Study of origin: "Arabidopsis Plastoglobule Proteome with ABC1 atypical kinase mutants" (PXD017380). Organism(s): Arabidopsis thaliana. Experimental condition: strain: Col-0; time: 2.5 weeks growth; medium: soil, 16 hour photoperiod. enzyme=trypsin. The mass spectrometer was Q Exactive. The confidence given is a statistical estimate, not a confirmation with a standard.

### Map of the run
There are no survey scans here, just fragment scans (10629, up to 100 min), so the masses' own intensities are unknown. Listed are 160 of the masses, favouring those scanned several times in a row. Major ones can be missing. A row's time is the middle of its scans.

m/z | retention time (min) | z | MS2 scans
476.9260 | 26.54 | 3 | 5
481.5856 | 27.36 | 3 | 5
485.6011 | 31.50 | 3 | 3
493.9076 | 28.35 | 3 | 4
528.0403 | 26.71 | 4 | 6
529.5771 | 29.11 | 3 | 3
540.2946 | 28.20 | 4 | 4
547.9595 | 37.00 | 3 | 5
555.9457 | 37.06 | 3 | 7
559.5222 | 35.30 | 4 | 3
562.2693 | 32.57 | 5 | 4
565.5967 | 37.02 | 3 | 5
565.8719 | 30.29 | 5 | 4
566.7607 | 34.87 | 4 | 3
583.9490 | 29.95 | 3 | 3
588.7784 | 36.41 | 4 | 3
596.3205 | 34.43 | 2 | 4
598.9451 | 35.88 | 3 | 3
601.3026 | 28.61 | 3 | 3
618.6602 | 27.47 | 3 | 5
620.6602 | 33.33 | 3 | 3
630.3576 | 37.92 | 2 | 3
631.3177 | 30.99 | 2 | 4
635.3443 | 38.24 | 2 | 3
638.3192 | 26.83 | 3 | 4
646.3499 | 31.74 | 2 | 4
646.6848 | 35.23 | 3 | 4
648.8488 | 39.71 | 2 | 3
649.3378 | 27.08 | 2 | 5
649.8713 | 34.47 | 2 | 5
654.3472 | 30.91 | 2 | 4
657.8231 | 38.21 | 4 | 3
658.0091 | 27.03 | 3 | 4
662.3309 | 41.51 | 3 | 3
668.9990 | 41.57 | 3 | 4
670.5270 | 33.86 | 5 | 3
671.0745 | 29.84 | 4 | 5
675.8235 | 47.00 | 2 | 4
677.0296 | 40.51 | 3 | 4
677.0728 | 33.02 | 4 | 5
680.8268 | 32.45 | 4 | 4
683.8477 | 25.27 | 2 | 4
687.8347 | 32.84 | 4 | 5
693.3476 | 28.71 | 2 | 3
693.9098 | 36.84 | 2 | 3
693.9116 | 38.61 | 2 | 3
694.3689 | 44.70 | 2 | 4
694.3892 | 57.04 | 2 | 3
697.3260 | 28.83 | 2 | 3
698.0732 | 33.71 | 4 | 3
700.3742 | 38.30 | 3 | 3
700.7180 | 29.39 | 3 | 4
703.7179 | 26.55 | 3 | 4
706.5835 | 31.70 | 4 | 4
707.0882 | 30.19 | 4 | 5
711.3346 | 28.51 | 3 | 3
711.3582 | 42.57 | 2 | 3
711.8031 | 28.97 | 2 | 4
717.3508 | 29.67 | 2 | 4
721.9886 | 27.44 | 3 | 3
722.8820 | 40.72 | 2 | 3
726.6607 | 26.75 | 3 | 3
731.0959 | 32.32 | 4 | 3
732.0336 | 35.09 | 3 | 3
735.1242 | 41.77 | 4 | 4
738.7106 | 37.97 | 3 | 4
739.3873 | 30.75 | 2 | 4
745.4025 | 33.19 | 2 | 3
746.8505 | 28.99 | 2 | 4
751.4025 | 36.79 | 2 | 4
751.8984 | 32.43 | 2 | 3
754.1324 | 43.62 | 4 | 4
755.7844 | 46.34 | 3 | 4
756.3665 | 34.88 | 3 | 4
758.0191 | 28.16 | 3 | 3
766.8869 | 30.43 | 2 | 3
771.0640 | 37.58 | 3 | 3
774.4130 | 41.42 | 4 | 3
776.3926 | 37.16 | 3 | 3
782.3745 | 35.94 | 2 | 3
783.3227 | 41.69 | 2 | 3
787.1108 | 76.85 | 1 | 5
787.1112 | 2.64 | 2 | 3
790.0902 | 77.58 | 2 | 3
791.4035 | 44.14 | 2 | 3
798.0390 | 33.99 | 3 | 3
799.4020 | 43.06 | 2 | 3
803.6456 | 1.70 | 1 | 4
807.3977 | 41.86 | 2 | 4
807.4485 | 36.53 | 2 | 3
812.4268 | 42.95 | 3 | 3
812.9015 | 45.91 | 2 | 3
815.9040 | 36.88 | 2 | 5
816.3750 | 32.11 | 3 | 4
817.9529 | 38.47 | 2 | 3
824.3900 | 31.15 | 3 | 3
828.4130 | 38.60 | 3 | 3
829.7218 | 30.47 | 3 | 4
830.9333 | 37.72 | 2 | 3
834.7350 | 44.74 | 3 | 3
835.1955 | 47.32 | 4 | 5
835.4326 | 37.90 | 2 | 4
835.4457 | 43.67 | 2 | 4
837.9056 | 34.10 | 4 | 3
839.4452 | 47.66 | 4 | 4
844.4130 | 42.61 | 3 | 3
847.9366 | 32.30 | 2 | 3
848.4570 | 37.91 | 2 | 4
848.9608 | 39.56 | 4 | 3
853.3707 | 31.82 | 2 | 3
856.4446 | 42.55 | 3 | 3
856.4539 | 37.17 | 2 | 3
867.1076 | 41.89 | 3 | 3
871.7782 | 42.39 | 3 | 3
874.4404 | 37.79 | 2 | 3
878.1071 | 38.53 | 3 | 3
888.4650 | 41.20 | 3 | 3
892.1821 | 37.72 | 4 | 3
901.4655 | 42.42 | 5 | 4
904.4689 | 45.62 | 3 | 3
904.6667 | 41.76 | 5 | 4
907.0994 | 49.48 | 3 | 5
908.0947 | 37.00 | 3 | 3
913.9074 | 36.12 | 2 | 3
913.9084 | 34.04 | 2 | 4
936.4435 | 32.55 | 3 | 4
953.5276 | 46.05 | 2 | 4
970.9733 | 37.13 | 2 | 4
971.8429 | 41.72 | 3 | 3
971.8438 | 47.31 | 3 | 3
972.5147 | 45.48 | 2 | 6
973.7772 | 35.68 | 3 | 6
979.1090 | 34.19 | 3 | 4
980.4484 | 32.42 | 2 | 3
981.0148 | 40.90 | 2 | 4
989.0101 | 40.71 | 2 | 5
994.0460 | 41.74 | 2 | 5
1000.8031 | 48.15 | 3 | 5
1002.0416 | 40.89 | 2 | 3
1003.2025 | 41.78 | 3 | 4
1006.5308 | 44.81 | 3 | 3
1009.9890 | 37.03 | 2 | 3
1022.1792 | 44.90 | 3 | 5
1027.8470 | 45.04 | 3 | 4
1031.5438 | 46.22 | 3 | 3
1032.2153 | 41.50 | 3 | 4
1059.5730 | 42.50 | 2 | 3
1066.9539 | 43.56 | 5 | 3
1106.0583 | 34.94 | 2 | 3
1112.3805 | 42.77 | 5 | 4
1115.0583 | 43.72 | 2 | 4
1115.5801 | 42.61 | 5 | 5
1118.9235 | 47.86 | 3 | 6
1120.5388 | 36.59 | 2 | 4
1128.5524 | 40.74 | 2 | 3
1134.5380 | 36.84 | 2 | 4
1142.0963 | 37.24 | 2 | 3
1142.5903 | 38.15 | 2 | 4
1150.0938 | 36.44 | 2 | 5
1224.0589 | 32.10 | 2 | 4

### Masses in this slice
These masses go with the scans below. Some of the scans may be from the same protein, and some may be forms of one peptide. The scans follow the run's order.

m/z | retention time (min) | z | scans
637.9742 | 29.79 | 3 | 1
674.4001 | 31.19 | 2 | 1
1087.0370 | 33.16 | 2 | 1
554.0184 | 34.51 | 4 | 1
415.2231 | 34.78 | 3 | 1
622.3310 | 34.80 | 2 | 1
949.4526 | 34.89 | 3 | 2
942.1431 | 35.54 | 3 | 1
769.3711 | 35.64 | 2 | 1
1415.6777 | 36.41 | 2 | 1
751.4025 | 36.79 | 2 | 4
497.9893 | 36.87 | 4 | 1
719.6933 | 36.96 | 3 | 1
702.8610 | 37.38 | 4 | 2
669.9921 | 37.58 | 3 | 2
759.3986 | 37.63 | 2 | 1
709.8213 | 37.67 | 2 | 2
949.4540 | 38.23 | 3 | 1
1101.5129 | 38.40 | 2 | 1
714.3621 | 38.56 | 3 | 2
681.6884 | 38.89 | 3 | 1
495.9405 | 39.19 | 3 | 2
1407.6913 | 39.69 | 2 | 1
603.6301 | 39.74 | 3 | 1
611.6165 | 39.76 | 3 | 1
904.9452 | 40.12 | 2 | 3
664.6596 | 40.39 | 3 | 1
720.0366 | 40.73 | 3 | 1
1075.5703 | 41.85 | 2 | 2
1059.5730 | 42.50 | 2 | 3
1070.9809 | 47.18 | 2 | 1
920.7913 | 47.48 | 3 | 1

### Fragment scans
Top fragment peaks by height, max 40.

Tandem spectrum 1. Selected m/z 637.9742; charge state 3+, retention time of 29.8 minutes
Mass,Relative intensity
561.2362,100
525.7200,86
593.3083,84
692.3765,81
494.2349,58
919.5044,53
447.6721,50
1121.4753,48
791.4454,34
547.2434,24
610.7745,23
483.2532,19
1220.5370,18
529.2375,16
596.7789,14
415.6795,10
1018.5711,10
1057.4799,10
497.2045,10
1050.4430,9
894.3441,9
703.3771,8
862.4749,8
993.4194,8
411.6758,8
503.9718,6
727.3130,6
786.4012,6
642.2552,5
What each peak is:
- y4, 494.2349
- y5, 593.3083
- y6, 692.3765
- y7, 791.4454
- y8, 862.4749
- y9, 919.5044
- y10, 1018.5711
- b5, 642.2552
- b7, 894.3441
- b7++, 447.6721
- b8, 993.4194
- b8++, 497.2045
- b9, 1050.4430
- b9++, 525.7200
- b10, 1121.4753
- b10++, 561.2362
- b11, 1220.5370
- b11++, 610.7745
- b10-CH4SO, 1057.4799
Best hit: LM[Oxidation]EHDHDVGAVVVGFDR
ID confidence: 0.80
Other contenders: LMEH[Oxidation]DHDVGAVVVGFDR, 0.15

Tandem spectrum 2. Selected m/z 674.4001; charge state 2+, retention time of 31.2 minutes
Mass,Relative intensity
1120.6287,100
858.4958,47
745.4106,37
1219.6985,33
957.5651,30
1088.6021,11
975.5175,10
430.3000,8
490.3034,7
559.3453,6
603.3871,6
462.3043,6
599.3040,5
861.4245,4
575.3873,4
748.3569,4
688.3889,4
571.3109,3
What each peak is:
- y4, 430.3000
- y5, 559.3453
- y6, 688.3889
- y7, 745.4106
- y8, 858.4958
- y9, 957.5651
- y10, 1120.6287
- y11, 1219.6985
- b4, 490.3034
- b5, 603.3871
- b9, 975.5175
- b10, 1088.6021
Best hit: KVYVIGEEGILK
ID confidence: 0.99
Other contenders: none in contention

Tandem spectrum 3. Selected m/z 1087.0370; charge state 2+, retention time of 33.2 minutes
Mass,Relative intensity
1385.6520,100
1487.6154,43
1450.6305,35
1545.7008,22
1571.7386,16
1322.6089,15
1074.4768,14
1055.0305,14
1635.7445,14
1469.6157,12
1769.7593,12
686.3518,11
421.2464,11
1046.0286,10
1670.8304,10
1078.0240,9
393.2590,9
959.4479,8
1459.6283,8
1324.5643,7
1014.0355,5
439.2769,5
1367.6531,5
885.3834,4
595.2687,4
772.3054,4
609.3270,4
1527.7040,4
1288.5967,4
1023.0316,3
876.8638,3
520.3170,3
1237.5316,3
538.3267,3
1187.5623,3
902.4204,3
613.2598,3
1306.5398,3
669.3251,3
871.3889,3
What each peak is:
- y5, 609.3270
- y7, 871.3889
- y12, 1450.6305
- y14, 1635.7445
- b5, 538.3267
- y14-CH4SO, 1571.7386
- b4-H2O, 421.2464
- b5-H2O, 520.3170
- prec-CH4SO++, 1055.0305
- prec-H2O++, 1078.0240
Best hit: EPLVVGKPSTFM[Oxidation]M[Oxidation]DYLADK
ID confidence: 0.60
Other contenders: something else, 0.40
Further peaks fit a co-eluting peptide: GTGTANQC[Carbamidomethyl]PTIDGGSETFSFK, 2+, precursor 1087.99. Ions: y9 959.4479, y10 1074.4768, y11 1187.5623, y14 1545.7008

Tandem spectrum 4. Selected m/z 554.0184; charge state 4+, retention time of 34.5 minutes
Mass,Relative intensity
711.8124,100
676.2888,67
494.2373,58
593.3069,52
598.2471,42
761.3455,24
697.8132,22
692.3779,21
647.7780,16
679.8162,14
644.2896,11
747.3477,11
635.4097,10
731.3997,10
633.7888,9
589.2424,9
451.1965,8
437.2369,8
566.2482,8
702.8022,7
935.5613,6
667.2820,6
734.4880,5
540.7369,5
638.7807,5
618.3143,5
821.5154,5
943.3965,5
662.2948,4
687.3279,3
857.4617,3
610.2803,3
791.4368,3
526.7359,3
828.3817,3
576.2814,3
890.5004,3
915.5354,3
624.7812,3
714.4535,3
What each peak is:
- y4, 494.2373
- y5, 593.3069
- y6, 692.3779
- y7, 791.4368
- b7, 828.3817
- b8, 943.3965
- b9++, 540.7369
- b10++, 598.2471
- b11++, 647.7780
- b12++, 676.2888
- b12+++, 451.1965
- b13++, 711.8124
- b14++, 761.3455
- y5-NH3, 576.2814
- b10-H2O++, 589.2424
- b11-H2O++, 638.7807
- b12-H2O++, 667.2820
- b13-H2O++, 702.8022
Best hit: PGFLM[Oxidation]EHDHDVGAVVVGFDR
ID confidence: 0.50
Other contenders: P[Oxidation]GFLMEHDHDVGAVVVGFDR, 0.45

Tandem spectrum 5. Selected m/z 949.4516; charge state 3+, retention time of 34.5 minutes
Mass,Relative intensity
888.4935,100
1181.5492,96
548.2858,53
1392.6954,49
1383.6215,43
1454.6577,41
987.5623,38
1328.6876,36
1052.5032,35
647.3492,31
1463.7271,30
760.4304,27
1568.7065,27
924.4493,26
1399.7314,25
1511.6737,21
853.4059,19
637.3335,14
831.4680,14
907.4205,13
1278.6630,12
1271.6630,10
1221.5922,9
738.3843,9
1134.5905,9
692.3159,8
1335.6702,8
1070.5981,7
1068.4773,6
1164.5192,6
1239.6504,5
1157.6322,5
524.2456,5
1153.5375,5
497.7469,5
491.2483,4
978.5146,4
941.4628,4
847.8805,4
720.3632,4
What each peak is:
- y5, 548.2858
- y6, 647.3492
- y7, 760.4304
- y8, 831.4680
- y9, 888.4935
- y10, 987.5623
- y11, 1134.5905
- y13, 1278.6630
- y14, 1335.6702
- y15, 1392.6954
- y16, 1463.7271
- b5, 524.2456
- b6, 637.3335
- b7, 738.3843
- b8, 853.4059
- b9, 924.4493
- b10, 1052.5032
- b11, 1181.5492
- b12, 1383.6215
- b12++, 692.3159
- b13, 1454.6577
- b14, 1511.6737
- b15, 1568.7065
- y11-CH4SO, 1070.5981
- y12-CH4SO, 1157.6322
- y15-CH4SO, 1328.6876
- y16-CH4SO, 1399.7314
- y23-NH3++, 1153.5375
- y24-H2O++, 1221.5922
- b7-H2O, 720.3632
- b11-NH3, 1164.5192
- b17-H2O++, 847.8805
Best hit: DAVTHLTDAQEW[Oxidation]AGGGSM[Oxidation]VGALVGSTQR
ID confidence: 0.90
Other contenders: none in contention

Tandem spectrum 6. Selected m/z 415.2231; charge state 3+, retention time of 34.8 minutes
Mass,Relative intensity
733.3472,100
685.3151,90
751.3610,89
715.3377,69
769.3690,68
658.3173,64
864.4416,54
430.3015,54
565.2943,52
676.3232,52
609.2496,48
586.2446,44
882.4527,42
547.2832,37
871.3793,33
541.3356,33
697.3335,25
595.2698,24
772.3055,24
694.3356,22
What each peak is:
- y4, 430.3015
- y7, 769.3690
- y8, 882.4527
- b6, 685.3151
- b8, 871.3793
- y5-H2O, 541.3356
- y6-H2O, 694.3356
- y7-H2O, 751.3610
- y8-H2O, 864.4416
Best hit: VYVIGEEGILK + an aluminium ion in place of three protons (+23.958 Da) (site open)
ID confidence: 0.90
Other contenders: none in contention

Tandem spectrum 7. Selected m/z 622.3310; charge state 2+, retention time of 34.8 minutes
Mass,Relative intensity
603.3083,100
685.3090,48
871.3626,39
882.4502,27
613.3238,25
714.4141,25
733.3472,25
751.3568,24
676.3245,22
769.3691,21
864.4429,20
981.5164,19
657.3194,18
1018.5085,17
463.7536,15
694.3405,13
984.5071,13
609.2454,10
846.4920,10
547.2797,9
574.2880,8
The same neutral mass as scan 6, at another charge and at about the same time. Shared peaks include that scan's b6, b8, y7 and y8.
What each peak is:
- y7, 769.3691
- y8, 882.4502
- y9, 981.5164
- b6, 685.3090
- b8, 871.3626
- y6-H2O, 694.3405
- y7-H2O, 751.3568
- y8-H2O, 864.4429
- a6, 657.3194
- prec-H2O++, 613.3238
Best hit: VYVIGEEGILK + an aluminium ion in place of three protons (+23.958 Da) (site open)
ID confidence: 0.90
Other contenders: none in contention

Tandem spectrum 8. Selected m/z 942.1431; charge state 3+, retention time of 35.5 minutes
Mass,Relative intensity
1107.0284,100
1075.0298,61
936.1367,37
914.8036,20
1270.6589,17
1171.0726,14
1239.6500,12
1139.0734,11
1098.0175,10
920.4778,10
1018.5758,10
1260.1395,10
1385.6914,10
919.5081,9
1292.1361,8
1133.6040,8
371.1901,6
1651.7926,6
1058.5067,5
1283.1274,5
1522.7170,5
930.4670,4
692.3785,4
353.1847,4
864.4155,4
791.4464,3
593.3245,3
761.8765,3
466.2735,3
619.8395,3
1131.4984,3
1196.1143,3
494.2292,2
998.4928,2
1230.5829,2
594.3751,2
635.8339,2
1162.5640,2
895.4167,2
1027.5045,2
What each peak is:
- y4, 494.2292
- y6, 692.3785
- y7, 791.4464
- y9, 919.5081
- y10, 1018.5758
- y11, 1133.6040
- y12, 1270.6589
- y12++, 635.8339
- y13, 1385.6914
- y14++, 761.8765
- y15, 1651.7926
- y19++, 1058.5067
- y20++, 1107.0284
- y21++, 1171.0726
- y23++, 1292.1361
- b3, 371.1901
- y20-CH4SO++, 1075.0298
- y20-H2O++, 1098.0175
- y21-CH4SO++, 1139.0734
- y21-NH3++, 1162.5640
- y23-CH4SO++, 1260.1395
- y23-H2O++, 1283.1274
- b3-H2O, 353.1847
- b4-H2O, 466.2735
- b5-H2O, 594.3751
- b15-NH3++, 895.4167
- prec-H2O+++, 936.1367
Best hit: QIELKPGFLM[Oxidation]EHDHDVGAVVVGFDR
ID confidence: 0.99
Other contenders: none in contention

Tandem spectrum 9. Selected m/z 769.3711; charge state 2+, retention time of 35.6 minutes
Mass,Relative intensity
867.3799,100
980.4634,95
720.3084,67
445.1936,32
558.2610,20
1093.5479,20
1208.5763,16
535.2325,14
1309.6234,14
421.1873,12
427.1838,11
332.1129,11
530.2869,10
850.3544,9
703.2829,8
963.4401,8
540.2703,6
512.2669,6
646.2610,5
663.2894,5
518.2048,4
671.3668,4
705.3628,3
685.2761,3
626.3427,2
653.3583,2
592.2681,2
What each peak is:
- y4, 421.1873
- y5, 535.2325
- y6, 663.2894
- y7, 720.3084
- y8, 867.3799
- y9, 980.4634
- y10, 1093.5479
- y11, 1208.5763
- y12, 1309.6234
- b4, 445.1936
- b6, 671.3668
- y5-NH3, 518.2048
- y6-NH3, 646.2610
- y7-NH3, 703.2829
- y8-NH3, 850.3544
- y9-NH3, 963.4401
- b4-H2O, 427.1838
- b5-H2O, 540.2703
- b6-H2O, 653.3583
Best hit: LDTDILFGQNGGC[Carbamidomethyl]K
ID confidence: 0.99
Other contenders: none in contention

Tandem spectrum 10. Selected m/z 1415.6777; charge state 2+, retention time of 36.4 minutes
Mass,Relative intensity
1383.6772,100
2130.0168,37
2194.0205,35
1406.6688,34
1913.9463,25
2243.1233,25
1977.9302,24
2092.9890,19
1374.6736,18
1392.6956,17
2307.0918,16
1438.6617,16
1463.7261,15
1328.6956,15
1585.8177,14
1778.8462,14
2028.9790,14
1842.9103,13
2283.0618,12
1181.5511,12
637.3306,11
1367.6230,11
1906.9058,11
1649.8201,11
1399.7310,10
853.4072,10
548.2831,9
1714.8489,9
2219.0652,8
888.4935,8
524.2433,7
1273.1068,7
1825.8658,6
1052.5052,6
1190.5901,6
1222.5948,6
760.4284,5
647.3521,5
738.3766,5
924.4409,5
Against scan 5, this peptide measures about 15.99 Da lighter. The peaks in common include that scan's b10, b11, y5, y6, y7, y9, y15 and y16. Moved by the same mass: that scan's b12 to 1367.6230, b13 to 1438.6617.
What each peak is:
- y5, 548.2831
- y6, 647.3521
- y7, 760.4284
- y9, 888.4935
- y15, 1392.6956
- y16, 1463.7261
- y17, 1649.8201
- y18, 1778.8462
- y19, 1906.9058
- y20, 1977.9302
- y21, 2092.9890
- y22, 2194.0205
- y23, 2307.0918
- y24++, 1222.5948
- y25++, 1273.1068
- b5, 524.2433
- b6, 637.3306
- b7, 738.3766
- b8, 853.4072
- b9, 924.4409
- b10, 1052.5052
- b11, 1181.5511
- b12, 1367.6230
- b13, 1438.6617
- b23, 2283.0618
- y15-CH4SO, 1328.6956
- y15-H2O, 1374.6736
- y16-CH4SO, 1399.7310
- y17-CH4SO, 1585.8177
- y18-CH4SO, 1714.8489
- y19-CH4SO, 1842.9103
- y20-CH4SO, 1913.9463
- y21-CH4SO, 2028.9790
- y22-CH4SO, 2130.0168
- y24-CH4SO++, 1190.5901
- b23-CH4SO, 2219.0652
- prec-CH4SO++, 1383.6772
- prec-H2O++, 1406.6688
Best hit: DAVTHLTDAQEWAGGGSM[Oxidation]VGALVGSTQR
ID confidence: 0.99
Other contenders: none in contention

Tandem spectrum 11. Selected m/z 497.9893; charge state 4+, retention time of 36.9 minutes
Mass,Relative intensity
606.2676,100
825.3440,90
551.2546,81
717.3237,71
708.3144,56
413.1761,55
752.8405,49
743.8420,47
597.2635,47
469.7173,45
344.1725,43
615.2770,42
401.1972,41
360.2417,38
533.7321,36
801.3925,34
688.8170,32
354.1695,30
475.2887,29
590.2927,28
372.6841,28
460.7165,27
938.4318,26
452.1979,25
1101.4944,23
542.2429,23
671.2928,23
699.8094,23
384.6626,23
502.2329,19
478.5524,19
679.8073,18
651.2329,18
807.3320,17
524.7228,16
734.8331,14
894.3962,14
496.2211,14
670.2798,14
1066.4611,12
What each peak is: -
Best hit: unassigned

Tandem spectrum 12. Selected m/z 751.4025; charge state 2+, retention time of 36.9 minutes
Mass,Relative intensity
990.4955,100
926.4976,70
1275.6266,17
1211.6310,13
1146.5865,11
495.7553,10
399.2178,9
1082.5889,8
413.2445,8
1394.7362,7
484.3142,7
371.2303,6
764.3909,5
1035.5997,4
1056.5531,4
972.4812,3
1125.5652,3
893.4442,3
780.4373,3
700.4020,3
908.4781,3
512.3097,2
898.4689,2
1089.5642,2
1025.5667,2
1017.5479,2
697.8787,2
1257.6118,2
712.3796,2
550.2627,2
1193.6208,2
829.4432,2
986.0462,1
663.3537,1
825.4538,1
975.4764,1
What each peak is:
- y4, 550.2627
- y5, 663.3537
- y6, 764.3909
- y7, 893.4442
- y8, 990.4955
- y8++, 495.7553
- y9, 1089.5642
- y10, 1146.5865
- y11, 1275.6266
- b4, 413.2445
- b5, 512.3097
- y6-CH4SO, 700.4020
- y7-CH4SO, 829.4432
- y8-CH4SO, 926.4976
- y8-H2O, 972.4812
- y9-CH4SO, 1025.5667
- y10-CH4SO, 1082.5889
- y11-CH4SO, 1211.6310
- y11-H2O, 1257.6118
- a5, 484.3142
Best hit: LIEGVPETLDM[Oxidation]LR
ID confidence: 0.99
Other contenders: none in contention

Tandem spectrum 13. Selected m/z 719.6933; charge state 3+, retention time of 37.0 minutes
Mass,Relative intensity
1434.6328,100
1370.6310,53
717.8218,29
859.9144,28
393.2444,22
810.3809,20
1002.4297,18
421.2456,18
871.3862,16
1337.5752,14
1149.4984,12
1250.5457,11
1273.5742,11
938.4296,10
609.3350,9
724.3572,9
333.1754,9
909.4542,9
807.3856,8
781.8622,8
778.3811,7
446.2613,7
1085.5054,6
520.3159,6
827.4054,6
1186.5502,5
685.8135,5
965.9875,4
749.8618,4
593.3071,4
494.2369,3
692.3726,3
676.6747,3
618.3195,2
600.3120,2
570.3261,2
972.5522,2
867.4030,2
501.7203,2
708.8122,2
What each peak is:
- y3, 333.1754
- y4, 446.2613
- y5, 609.3350
- y6, 724.3572
- y7, 871.3862
- y8, 1002.4297
- y8++, 501.7203
- y9, 1149.4984
- y10, 1250.5457
- y11, 1337.5752
- y12, 1434.6328
- y12++, 717.8218
- y13++, 781.8622
- y14++, 810.3809
- y15++, 859.9144
- y16++, 909.4542
- y17++, 965.9875
- y18+++, 676.6747
- y7-CH4SO, 807.3856
- y8-CH4SO, 938.4296
- y9-CH4SO, 1085.5054
- y10-CH4SO, 1186.5502
- y11-CH4SO, 1273.5742
- y12-CH4SO, 1370.6310
- y12-H2O++, 708.8122
- y14-CH4SO++, 778.3811
- b4-H2O, 421.2456
- b5-H2O, 520.3159
Best hit: EPLVVGKPSTFMM[Oxidation]DYLADK
ID confidence: 0.98
Other contenders: none in contention

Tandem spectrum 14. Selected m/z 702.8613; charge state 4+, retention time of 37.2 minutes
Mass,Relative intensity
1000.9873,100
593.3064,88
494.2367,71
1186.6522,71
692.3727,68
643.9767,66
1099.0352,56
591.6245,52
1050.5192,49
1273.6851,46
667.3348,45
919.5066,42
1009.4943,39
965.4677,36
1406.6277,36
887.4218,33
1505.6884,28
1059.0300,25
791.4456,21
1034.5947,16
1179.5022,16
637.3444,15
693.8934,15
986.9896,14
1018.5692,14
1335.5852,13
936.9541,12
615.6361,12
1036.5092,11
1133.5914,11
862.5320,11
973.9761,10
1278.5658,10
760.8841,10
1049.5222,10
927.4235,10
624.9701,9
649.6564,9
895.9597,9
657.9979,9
Compared with scan 8, this peptide measures about 15.99 Da lighter. Shared peaks include scan 8's y4, y6, y7, y9, y10 and y11. Moved by the same mass, divided by the ion's charge: scan 8's y20++ to 1099.0352.
What each peak is:
- y4, 494.2367
- y5, 593.3064
- y6, 692.3727
- y7, 791.4456
- y9, 919.5066
- y10, 1018.5692
- y11, 1133.5914
- y20++, 1099.0352
- b17++, 973.9761
- b17+++, 649.6564
- b18++, 1009.4943
- b19++, 1059.0300
- b13-H2O++, 760.8841
- b15-NH3++, 887.4218
- b16-NH3++, 936.9541
- b17-NH3++, 965.4677
- b18-NH3++, 1000.9873
Best hit: QIELKPGFLMEHDHDVGAVVVGFDR
ID confidence: 0.90
Other contenders: none in contention

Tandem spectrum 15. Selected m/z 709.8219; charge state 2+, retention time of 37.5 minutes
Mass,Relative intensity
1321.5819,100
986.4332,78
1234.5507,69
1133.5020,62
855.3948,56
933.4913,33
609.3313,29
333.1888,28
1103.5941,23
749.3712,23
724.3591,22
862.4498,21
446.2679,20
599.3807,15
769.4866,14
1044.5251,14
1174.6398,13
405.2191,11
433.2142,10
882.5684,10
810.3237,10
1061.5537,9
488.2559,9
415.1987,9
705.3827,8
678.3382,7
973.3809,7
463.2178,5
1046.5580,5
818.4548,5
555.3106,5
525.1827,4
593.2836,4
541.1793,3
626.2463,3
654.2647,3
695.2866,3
Against scan 13, this peptide measures about 738.43 Da lighter. Shared peaks include that scan's y4, y5 and y6.
What each peak is:
- y4, 446.2679
- y5, 609.3313
- y6, 724.3591
- y7, 855.3948
- y8, 986.4332
- y9, 1133.5020
- y10, 1234.5507
- y11, 1321.5819
- b4, 433.2142
- b6, 695.2866
- b7, 810.3237
- b8, 973.3809
- b4-H2O, 415.1987
- int DYLA, 463.2178
- int FMMD, 525.1827
- int MMDY, 541.1793
Best hit: PSTFMMDYLADK
ID confidence: 0.99
Other contenders: none in contention

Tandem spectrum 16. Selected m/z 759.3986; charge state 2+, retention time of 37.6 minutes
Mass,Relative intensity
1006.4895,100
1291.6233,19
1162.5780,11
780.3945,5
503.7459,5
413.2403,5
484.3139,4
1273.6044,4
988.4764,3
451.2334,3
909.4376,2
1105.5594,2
Relative to scan 12, the neutral mass is about 15.99 Da heavier. The peaks in common include scan 12's b4. Shifted by that mass, divided by the ion's charge: that scan's y6 to 780.3945, y7 to 909.4376, y8 to 1006.4895, y8++ to 503.7459, y9 to 1105.5594.
What each peak is:
- y3, 451.2334
- y6, 780.3945
- y7, 909.4376
- y8, 1006.4895
- y8++, 503.7459
- y9, 1105.5594
- y10, 1162.5780
- y11, 1291.6233
- b4, 413.2403
- y8-H2O, 988.4764
- y11-H2O, 1273.6044
Best hit: LIEGVPETLDM[Dioxidation]LR
ID confidence: 0.85
Other contenders: something else, 0.15

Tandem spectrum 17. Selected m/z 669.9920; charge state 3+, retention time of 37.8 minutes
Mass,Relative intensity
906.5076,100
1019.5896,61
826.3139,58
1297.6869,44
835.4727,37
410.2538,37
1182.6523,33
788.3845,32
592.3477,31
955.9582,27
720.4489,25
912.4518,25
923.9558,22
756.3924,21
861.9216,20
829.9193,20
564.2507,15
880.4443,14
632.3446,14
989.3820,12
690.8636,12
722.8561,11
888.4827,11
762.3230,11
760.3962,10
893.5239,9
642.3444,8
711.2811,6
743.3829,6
What each peak is:
- y5, 592.3477
- y6, 720.4489
- y7, 835.4727
- y8, 906.5076
- y9, 1019.5896
- y10, 1182.6523
- y11, 1297.6869
- y12++, 722.8561
- y13++, 788.3845
- y14++, 861.9216
- y15++, 912.4518
- y16++, 955.9582
- b5, 564.2507
- b6, 711.2811
- b7, 826.3139
- b8, 989.3820
- y8-H2O, 888.4827
- y12-CH4SO++, 690.8636
- y14-CH4SO++, 829.9193
- y15-CH4SO++, 880.4443
- y16-CH4SO++, 923.9558
Best hit: PSTFMM[Oxidation]DYLADKFGIQK
ID confidence: 0.90
Other contenders: PSTFM[Oxidation]MDYLADKFGIQK, 0.05

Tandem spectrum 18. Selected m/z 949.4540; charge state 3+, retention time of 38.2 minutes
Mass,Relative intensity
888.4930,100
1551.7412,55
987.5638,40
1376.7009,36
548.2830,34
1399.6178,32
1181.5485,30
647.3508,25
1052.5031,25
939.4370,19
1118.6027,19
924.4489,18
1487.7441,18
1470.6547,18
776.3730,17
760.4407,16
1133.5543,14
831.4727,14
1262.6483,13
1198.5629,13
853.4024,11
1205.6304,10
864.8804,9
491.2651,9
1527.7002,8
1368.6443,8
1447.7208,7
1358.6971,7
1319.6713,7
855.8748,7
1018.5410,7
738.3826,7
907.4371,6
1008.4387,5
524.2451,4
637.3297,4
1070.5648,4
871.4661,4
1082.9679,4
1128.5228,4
Same precursor as scan 5, but 4 min later. A modification may sit on another residue here, which would move the fragments between the two sites. Recurring here: scan 5's b10, b11, y5, y6, y7, y8, y9 and y10.
What each peak is:
- y4, 491.2651
- y5, 548.2830
- y6, 647.3508
- y7, 760.4407
- y8, 831.4727
- y9, 888.4930
- y10, 987.5638
- y11, 1118.6027
- y12, 1205.6304
- y13, 1262.6483
- y14, 1319.6713
- y15, 1376.7009
- y16, 1447.7208
- b5, 524.2451
- b6, 637.3297
- b7, 738.3826
- b8, 853.4024
- b9, 924.4489
- b10, 1052.5031
- b11, 1181.5485
- b12, 1399.6178
- b13, 1470.6547
- b14, 1527.7002
- b17++, 864.8804
- b20++, 1008.4387
- y9-NH3, 871.4661
- y15-H2O, 1358.6971
- b17-H2O++, 855.8748
Best hit: DAVTHLTDAQEW[Dioxidation]AGGGSMVGALVGSTQR
ID confidence: 0.90
Other contenders: none in contention

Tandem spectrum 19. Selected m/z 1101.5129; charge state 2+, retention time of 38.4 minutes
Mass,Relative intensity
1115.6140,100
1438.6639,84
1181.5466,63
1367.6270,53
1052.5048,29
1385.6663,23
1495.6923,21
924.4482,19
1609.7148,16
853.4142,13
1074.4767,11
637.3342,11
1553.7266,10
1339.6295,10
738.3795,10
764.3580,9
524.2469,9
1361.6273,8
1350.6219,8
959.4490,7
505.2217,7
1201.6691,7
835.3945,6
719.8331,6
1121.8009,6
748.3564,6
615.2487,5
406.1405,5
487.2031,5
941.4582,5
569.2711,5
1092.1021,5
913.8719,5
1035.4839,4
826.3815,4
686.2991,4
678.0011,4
Relative to scan 10, this peptide measures about 628.33 Da lighter. Recurring here: that scan's b6, b7, b8, b9, b10, b11, b12 and b13. Shifted by that mass: that scan's y15 to 764.3580 (y9 here), y16 to 835.3945 (y10 here).
What each peak is:
- y9, 764.3580
- y10, 835.3945
- b5, 524.2469
- b6, 637.3342
- b7, 738.3795
- b8, 853.4142
- b9, 924.4482
- b10, 1052.5048
- b11, 1181.5466
- b12, 1367.6270
- b13, 1438.6639
- b13++, 719.8331
- b14, 1495.6923
- b14++, 748.3564
- b16, 1609.7148
- b10-NH3, 1035.4839
- b12-NH3, 1350.6219
- b18-NH3++, 913.8719
- a12, 1339.6295
Best hit: DAVTHLTDAQEWAGGGSM[Oxidation]VGAL
ID confidence: 0.99
Other contenders: none in contention

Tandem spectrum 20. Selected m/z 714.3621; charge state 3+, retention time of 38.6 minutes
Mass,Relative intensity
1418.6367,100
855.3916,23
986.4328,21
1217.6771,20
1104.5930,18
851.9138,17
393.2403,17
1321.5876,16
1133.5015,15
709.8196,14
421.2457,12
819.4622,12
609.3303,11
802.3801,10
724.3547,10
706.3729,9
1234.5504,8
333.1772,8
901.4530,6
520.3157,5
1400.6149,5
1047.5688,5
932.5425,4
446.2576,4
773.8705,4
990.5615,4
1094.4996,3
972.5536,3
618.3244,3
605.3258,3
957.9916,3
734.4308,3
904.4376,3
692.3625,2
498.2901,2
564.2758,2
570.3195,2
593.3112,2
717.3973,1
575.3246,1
Against scan 13, the neutral mass is about 15.99 Da lighter. The peaks in common include that scan's y3, y4, y5 and y6. Shifted by that mass: scan 13's y7 to 855.3916, y8 to 986.4328, y9 to 1133.5015, y10 to 1234.5504, y11 to 1321.5876.
What each peak is:
- y3, 333.1772
- y4, 446.2576
- y5, 609.3303
- y6, 724.3547
- y7, 855.3916
- y8, 986.4328
- y9, 1133.5015
- y10, 1234.5504
- y11, 1321.5876
- y12, 1418.6367
- y12++, 709.8196
- y13++, 773.8705
- y14++, 802.3801
- y15++, 851.9138
- y16++, 901.4530
- y17++, 957.9916
- y12-H2O, 1400.6149
- b4-H2O, 421.2457
- b5-H2O, 520.3157
- b10-H2O, 990.5615
Best hit: EPLVVGKPSTFMMDYLADK
ID confidence: 0.99
Other contenders: none in contention

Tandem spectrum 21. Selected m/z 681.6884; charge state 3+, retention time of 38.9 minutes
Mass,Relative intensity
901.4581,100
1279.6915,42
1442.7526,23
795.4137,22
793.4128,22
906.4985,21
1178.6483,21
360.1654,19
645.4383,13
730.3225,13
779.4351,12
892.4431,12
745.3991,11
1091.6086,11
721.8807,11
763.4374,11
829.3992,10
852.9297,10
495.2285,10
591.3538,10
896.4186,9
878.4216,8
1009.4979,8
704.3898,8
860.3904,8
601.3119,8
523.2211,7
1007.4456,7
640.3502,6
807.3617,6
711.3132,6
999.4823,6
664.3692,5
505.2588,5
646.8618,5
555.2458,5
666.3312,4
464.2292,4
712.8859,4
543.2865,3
What each peak is:
- y5, 591.3538
- y7, 793.4128
- y8, 906.4985
- y9, 1091.6086
- y10, 1178.6483
- y11, 1279.6915
- y11++, 640.3502
- y12, 1442.7526
- y12++, 721.8807
- y13++, 795.4137
- y14++, 852.9297
- y15++, 901.4581
- y12-H2O++, 712.8859
- y15-H2O++, 892.4431
- int PDFY, 523.2211
Best hit: IQPDFYTSK[Carbamidomethyl]ISDFLSPK
ID confidence: 0.90
Other contenders: none in contention

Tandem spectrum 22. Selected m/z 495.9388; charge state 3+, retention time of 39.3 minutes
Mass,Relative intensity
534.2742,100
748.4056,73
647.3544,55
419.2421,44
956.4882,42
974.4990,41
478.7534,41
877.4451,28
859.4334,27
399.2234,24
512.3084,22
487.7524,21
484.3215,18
Relative to scan 12, the neutral mass is about 16.00 Da lighter. Recurring here: scan 12's b5. Shifted by that mass: scan 12's y4 to 534.2742, y5 to 647.3544, y6 to 748.4056, y7 to 877.4451, y8 to 974.4990.
What each peak is:
- y3, 419.2421
- y4, 534.2742
- y5, 647.3544
- y6, 748.4056
- y7, 877.4451
- y8, 974.4990
- y8++, 487.7524
- b5, 512.3084
- y7-H2O, 859.4334
- y8-H2O, 956.4882
- int IEGV, 399.2234
Best hit: LIEGVPETLDMLR
ID confidence: 0.99
Other contenders: none in contention

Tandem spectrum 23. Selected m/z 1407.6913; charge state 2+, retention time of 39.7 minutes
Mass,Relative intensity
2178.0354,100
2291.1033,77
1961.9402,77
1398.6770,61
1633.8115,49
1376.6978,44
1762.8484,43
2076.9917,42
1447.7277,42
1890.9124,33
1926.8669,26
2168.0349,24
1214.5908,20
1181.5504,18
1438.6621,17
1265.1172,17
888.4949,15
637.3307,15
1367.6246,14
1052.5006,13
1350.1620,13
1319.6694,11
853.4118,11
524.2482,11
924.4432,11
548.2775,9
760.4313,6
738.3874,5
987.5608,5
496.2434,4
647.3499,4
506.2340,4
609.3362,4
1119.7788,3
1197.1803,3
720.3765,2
Compared with scan 10, this peptide measures about 15.97 Da lighter. Recurring here: that scan's b10, b11, b12, b13, y5, y6, y7 and y9. Shifted by that mass: scan 10's y15 to 1376.6978, y16 to 1447.7277, y18 to 1762.8484, y19 to 1890.9124, y20 to 1961.9402.
What each peak is:
- y5, 548.2775
- y6, 647.3499
- y7, 760.4313
- y9, 888.4949
- y10, 987.5608
- y14, 1319.6694
- y15, 1376.6978
- y16, 1447.7277
- y17, 1633.8115
- y18, 1762.8484
- y19, 1890.9124
- y20, 1961.9402
- y21, 2076.9917
- y22, 2178.0354
- y23, 2291.1033
- y24++, 1214.5908
- y25++, 1265.1172
- y27++, 1350.1620
- b5, 524.2482
- b6, 637.3307
- b7, 738.3874
- b8, 853.4118
- b9, 924.4432
- b10, 1052.5006
- b11, 1181.5504
- b12, 1367.6246
- b13, 1438.6621
- b19, 1926.8669
- b22, 2168.0349
- b5-H2O, 506.2340
- b7-H2O, 720.3765
- a6, 609.3362
- prec-H2O++, 1398.6770
Best hit: DAVTHLTDAQEWAGGGSMVGALVGSTQR
ID confidence: 0.90
Other contenders: none in contention

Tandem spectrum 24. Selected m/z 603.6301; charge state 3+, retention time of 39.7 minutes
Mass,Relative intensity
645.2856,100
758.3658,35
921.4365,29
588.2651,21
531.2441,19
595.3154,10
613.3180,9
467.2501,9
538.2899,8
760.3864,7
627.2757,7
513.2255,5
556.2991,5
What each peak is:
- y5, 531.2441
- y6, 588.2651
- y7, 645.2856
- y8, 758.3658
- y9, 921.4365
- b5, 556.2991
- b6, 613.3180
- b7, 760.3864
- y5-H2O, 513.2255
- y7-H2O, 627.2757
- b4-H2O, 467.2501
- b5-H2O, 538.2899
- b6-H2O, 595.3154
Best hit: ELELAGFQYLGGPDDGK
ID confidence: 0.99
Other contenders: none in contention

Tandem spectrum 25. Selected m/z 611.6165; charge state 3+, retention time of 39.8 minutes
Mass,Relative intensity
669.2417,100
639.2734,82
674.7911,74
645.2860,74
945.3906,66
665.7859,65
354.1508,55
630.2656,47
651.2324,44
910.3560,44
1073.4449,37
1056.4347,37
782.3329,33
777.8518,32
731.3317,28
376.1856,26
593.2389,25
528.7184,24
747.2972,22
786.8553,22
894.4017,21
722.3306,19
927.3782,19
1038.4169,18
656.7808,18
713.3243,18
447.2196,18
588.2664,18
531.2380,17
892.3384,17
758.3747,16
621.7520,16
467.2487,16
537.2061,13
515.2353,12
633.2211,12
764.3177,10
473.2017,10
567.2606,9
What each peak is: -
Best hit: unknown

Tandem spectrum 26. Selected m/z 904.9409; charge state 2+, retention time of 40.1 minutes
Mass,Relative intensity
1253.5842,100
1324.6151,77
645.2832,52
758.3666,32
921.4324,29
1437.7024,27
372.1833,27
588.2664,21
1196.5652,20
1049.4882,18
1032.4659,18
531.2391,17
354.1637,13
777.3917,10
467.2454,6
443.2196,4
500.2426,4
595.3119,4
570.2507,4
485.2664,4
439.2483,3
Same neutral mass as scan 24, in a different charge state and at about the same time. Recurring here: scan 24's y5, y6, y7, y8 and y9.
What each peak is:
- y5, 531.2391
- y6, 588.2664
- y7, 645.2832
- y8, 758.3666
- y9, 921.4324
- y10, 1049.4882
- y11, 1196.5652
- y12, 1253.5842
- y13, 1324.6151
- y14, 1437.7024
- b3, 372.1833
- b4, 485.2664
- y6-H2O, 570.2507
- y10-NH3, 1032.4659
- b3-H2O, 354.1637
- b4-H2O, 467.2454
- b6-H2O, 595.3119
Best hit: ELELAGFQYLGGPDDGK
ID confidence: 0.99
Other contenders: none in contention

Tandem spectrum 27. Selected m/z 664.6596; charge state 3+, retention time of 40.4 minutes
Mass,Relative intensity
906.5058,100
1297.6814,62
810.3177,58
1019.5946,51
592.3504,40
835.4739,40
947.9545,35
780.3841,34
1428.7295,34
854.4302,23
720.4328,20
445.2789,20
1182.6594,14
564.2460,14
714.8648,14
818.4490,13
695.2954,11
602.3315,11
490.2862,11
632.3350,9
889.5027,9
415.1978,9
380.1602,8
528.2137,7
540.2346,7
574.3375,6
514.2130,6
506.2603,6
Against scan 17, this peptide measures about 16.00 Da lighter. The peaks in common include that scan's b5, y5, y6, y7, y8, y9, y10 and y11. Moved by the same mass, divided by the ion's charge: scan 17's b6 to 695.2954, b7 to 810.3177, y12++ to 714.8648, y13++ to 780.3841, y16++ to 947.9545.
What each peak is:
- y4, 445.2789
- y5, 592.3504
- y6, 720.4328
- y7, 835.4739
- y8, 906.5058
- y9, 1019.5946
- y10, 1182.6594
- y11, 1297.6814
- y12, 1428.7295
- y12++, 714.8648
- y13++, 780.3841
- y16++, 947.9545
- b5, 564.2460
- b6, 695.2954
- b7, 810.3177
- y7-NH3, 818.4490
- b4-H2O, 415.1978
Best hit: PSTFMMDYLADKFGIQK
ID confidence: 0.99
Other contenders: none in contention

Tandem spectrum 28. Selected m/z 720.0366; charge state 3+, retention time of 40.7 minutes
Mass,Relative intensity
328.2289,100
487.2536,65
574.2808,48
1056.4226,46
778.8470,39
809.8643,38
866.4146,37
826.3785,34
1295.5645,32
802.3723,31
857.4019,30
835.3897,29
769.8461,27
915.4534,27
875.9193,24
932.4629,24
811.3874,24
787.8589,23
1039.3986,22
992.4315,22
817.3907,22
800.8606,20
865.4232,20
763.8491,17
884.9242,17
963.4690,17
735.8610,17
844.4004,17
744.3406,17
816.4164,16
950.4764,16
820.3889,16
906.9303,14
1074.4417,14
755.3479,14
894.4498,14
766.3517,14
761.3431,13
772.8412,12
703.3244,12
What each peak is: -
Best hit: no reliable match

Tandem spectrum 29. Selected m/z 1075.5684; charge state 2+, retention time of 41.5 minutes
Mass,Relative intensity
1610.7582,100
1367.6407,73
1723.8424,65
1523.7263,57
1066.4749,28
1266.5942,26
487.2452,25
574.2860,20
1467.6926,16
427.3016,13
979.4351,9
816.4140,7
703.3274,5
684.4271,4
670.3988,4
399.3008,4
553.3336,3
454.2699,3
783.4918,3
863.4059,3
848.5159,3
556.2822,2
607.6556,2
What each peak is:
- y4, 487.2452
- y5, 574.2860
- y6, 703.3274
- y7, 816.4140
- y8, 979.4351
- y9, 1066.4749
- y11, 1266.5942
- y12, 1367.6407
- y14, 1523.7263
- y15, 1610.7582
- y16, 1723.8424
- b7, 684.4271
- b8, 783.4918
- y5-H2O, 556.2822
Best hit: TLLVLSGVTSISM[Dioxidation]LESPENK
ID confidence: 0.90
Other contenders: none in contention

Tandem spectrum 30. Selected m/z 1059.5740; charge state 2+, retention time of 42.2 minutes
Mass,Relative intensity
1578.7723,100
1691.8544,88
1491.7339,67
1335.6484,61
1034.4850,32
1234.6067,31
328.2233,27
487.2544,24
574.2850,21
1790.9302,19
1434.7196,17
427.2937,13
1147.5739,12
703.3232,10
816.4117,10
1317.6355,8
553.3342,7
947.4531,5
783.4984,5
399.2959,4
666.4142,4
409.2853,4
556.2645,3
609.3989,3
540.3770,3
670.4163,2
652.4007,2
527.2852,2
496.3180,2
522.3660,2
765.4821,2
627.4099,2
Compared with scan 29, the neutral mass is about 31.99 Da lighter. Recurring here: scan 29's b8, y4, y5, y6 and y7. Moved by the same mass: scan 29's y8 to 947.4531, y9 to 1034.4850, y11 to 1234.6067, y12 to 1335.6484, y14 to 1491.7339.
What each peak is:
- y4, 487.2544
- y5, 574.2850
- y6, 703.3232
- y7, 816.4117
- y8, 947.4531
- y9, 1034.4850
- y10, 1147.5739
- y11, 1234.6067
- y12, 1335.6484
- y13, 1434.7196
- y14, 1491.7339
- y15, 1578.7723
- y16, 1691.8544
- y17, 1790.9302
- b3, 328.2233
- b4, 427.2937
- b5, 540.3770
- b6, 627.4099
- b8, 783.4984
- y12-H2O, 1317.6355
- b4-H2O, 409.2853
- b5-H2O, 522.3660
- b6-H2O, 609.3989
- b7-H2O, 666.4142
- b8-H2O, 765.4821
- a4, 399.2959
Best hit: TLLVLSGVTSISMLESPENK
ID confidence: 0.99
Other contenders: none in contention

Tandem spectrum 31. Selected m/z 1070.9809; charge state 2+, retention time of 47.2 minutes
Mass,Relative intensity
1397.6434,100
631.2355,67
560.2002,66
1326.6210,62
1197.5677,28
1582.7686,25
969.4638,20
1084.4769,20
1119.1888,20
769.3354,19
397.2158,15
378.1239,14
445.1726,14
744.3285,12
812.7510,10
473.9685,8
What each peak is:
- y3, 397.2158
- y6, 769.3354
- y8, 969.4638
- y9, 1084.4769
- y10, 1197.5677
- y11, 1326.6210
- y12, 1397.6434
- b4, 445.1726
- b5, 560.2002
- b6, 631.2355
- b7, 744.3285
Best hit: [Gln->pyro-Glu]-QAFDDAIAELDSLNEESYK
ID confidence: 0.99
Other contenders: none in contention

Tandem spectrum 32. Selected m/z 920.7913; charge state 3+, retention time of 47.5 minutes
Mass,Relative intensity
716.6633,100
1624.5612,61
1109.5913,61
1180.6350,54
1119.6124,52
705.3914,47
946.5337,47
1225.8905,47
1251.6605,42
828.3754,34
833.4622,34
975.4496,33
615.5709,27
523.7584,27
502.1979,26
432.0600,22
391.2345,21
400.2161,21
What each peak is:
- y3, 391.2345
- y6, 705.3914
- y7, 833.4622
- y8, 946.5337
- y9, 1109.5913
- y10, 1180.6350
- y11, 1251.6605
- b7, 828.3754
- b8, 975.4496
Best hit: NVNEEEIFASSFAAAAYLQSINFPK
ID confidence: 0.90
Other contenders: none in contention

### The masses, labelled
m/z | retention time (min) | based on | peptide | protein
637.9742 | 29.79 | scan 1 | LM[Oxidation]EHDHDVGAVVVGFDR (site uncertain) | PGLP1B (or a close relative)
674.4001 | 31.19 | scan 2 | KVYVIGEEGILK | PGLP1B (or a close relative)
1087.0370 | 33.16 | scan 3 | EPLVVGKPSTFM[Oxidation]M[Oxidation]DYLADK (uncertain) | PGLP1B (or a close relative), if the peptide is right
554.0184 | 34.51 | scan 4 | PGFLM[Oxidation]EHDHDVGAVVVGFDR (site uncertain) | PGLP1B (or a close relative)
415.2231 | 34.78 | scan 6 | VYVIGEEGILK plus an aluminium ion in place of three protons (+23.958 Da), site not determined | PGLP1B (or a close relative)
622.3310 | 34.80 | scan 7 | VYVIGEEGILK plus an aluminium ion in place of three protons (+23.958 Da), site not determined | PGLP1B (or a close relative)
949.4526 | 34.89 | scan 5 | DAVTHLTDAQEW[Oxidation]AGGGSM[Oxidation]VGALVGSTQR | PGLP1B (or a close relative)
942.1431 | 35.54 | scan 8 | QIELKPGFLM[Oxidation]EHDHDVGAVVVGFDR | PGLP1B (or a close relative)
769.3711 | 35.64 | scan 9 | LDTDILFGQNGGC[Carbamidomethyl]K | PGLP1B (or a close relative)
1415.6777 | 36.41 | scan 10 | DAVTHLTDAQEWAGGGSM[Oxidation]VGALVGSTQR | PGLP1B (or a close relative)
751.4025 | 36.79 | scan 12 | LIEGVPETLDM[Oxidation]LR | PGLP1B (or a close relative)
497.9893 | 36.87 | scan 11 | not assigned | -
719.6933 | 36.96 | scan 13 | EPLVVGKPSTFMM[Oxidation]DYLADK | PGLP1B (or a close relative)
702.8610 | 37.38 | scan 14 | QIELKPGFLMEHDHDVGAVVVGFDR | PGLP1B (or a close relative)
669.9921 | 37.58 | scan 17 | PSTFMM[Oxidation]DYLADKFGIQK (site uncertain) | PGLP1B (or a close relative)
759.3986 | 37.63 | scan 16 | LIEGVPETLDM[Dioxidation]LR | PGLP1B (or a close relative)
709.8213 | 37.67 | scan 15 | PSTFMMDYLADK | PGLP1B (or a close relative)
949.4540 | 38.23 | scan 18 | DAVTHLTDAQEW[Dioxidation]AGGGSMVGALVGSTQR | PGLP1B (or a close relative)
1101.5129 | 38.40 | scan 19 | DAVTHLTDAQEWAGGGSM[Oxidation]VGAL | PGLP1B (or a close relative)
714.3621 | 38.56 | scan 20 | EPLVVGKPSTFMMDYLADK | PGLP1B (or a close relative)
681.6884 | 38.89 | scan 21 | IQPDFYTSK[Carbamidomethyl]ISDFLSPK | PGLP1B
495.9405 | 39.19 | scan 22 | LIEGVPETLDMLR | PGLP1B (or a close relative)
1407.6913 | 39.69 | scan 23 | DAVTHLTDAQEWAGGGSMVGALVGSTQR | PGLP1B (or a close relative)
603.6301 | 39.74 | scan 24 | ELELAGFQYLGGPDDGK | PGLP1B (or a close relative)
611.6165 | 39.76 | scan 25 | not assigned | -
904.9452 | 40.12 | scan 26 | ELELAGFQYLGGPDDGK | PGLP1B (or a close relative)
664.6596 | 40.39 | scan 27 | PSTFMMDYLADKFGIQK | PGLP1B (or a close relative)
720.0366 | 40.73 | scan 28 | not assigned | -
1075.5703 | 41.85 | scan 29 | TLLVLSGVTSISM[Dioxidation]LESPENK | PGLP1B
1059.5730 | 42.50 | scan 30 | TLLVLSGVTSISMLESPENK | PGLP1B
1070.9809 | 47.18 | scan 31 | [Gln->pyro-Glu]-QAFDDAIAELDSLNEESYK | GRF10
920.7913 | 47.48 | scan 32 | NVNEEEIFASSFAAAAYLQSINFPK | PGLP1B (or a close relative)

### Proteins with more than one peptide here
- Scans 1, 2, 4, 5, 6, 7, 8, 9, 10, 12, 13, 14, 15, 16, 17, 18, 19, 20, 21, 22, 23, 24, 26, 27, 29, 30 and 32: 16 peptides of Phosphoglycolate phosphatase 1B, chloroplastic (PGLP1B, P0DKC4). These scans cover residues 96-108, 138-162, 165-193, 195-219, 247-298 and 308-358 of its 362 residues. 14 of the peptides could also come from a close relative. Scan 3 may belong here too.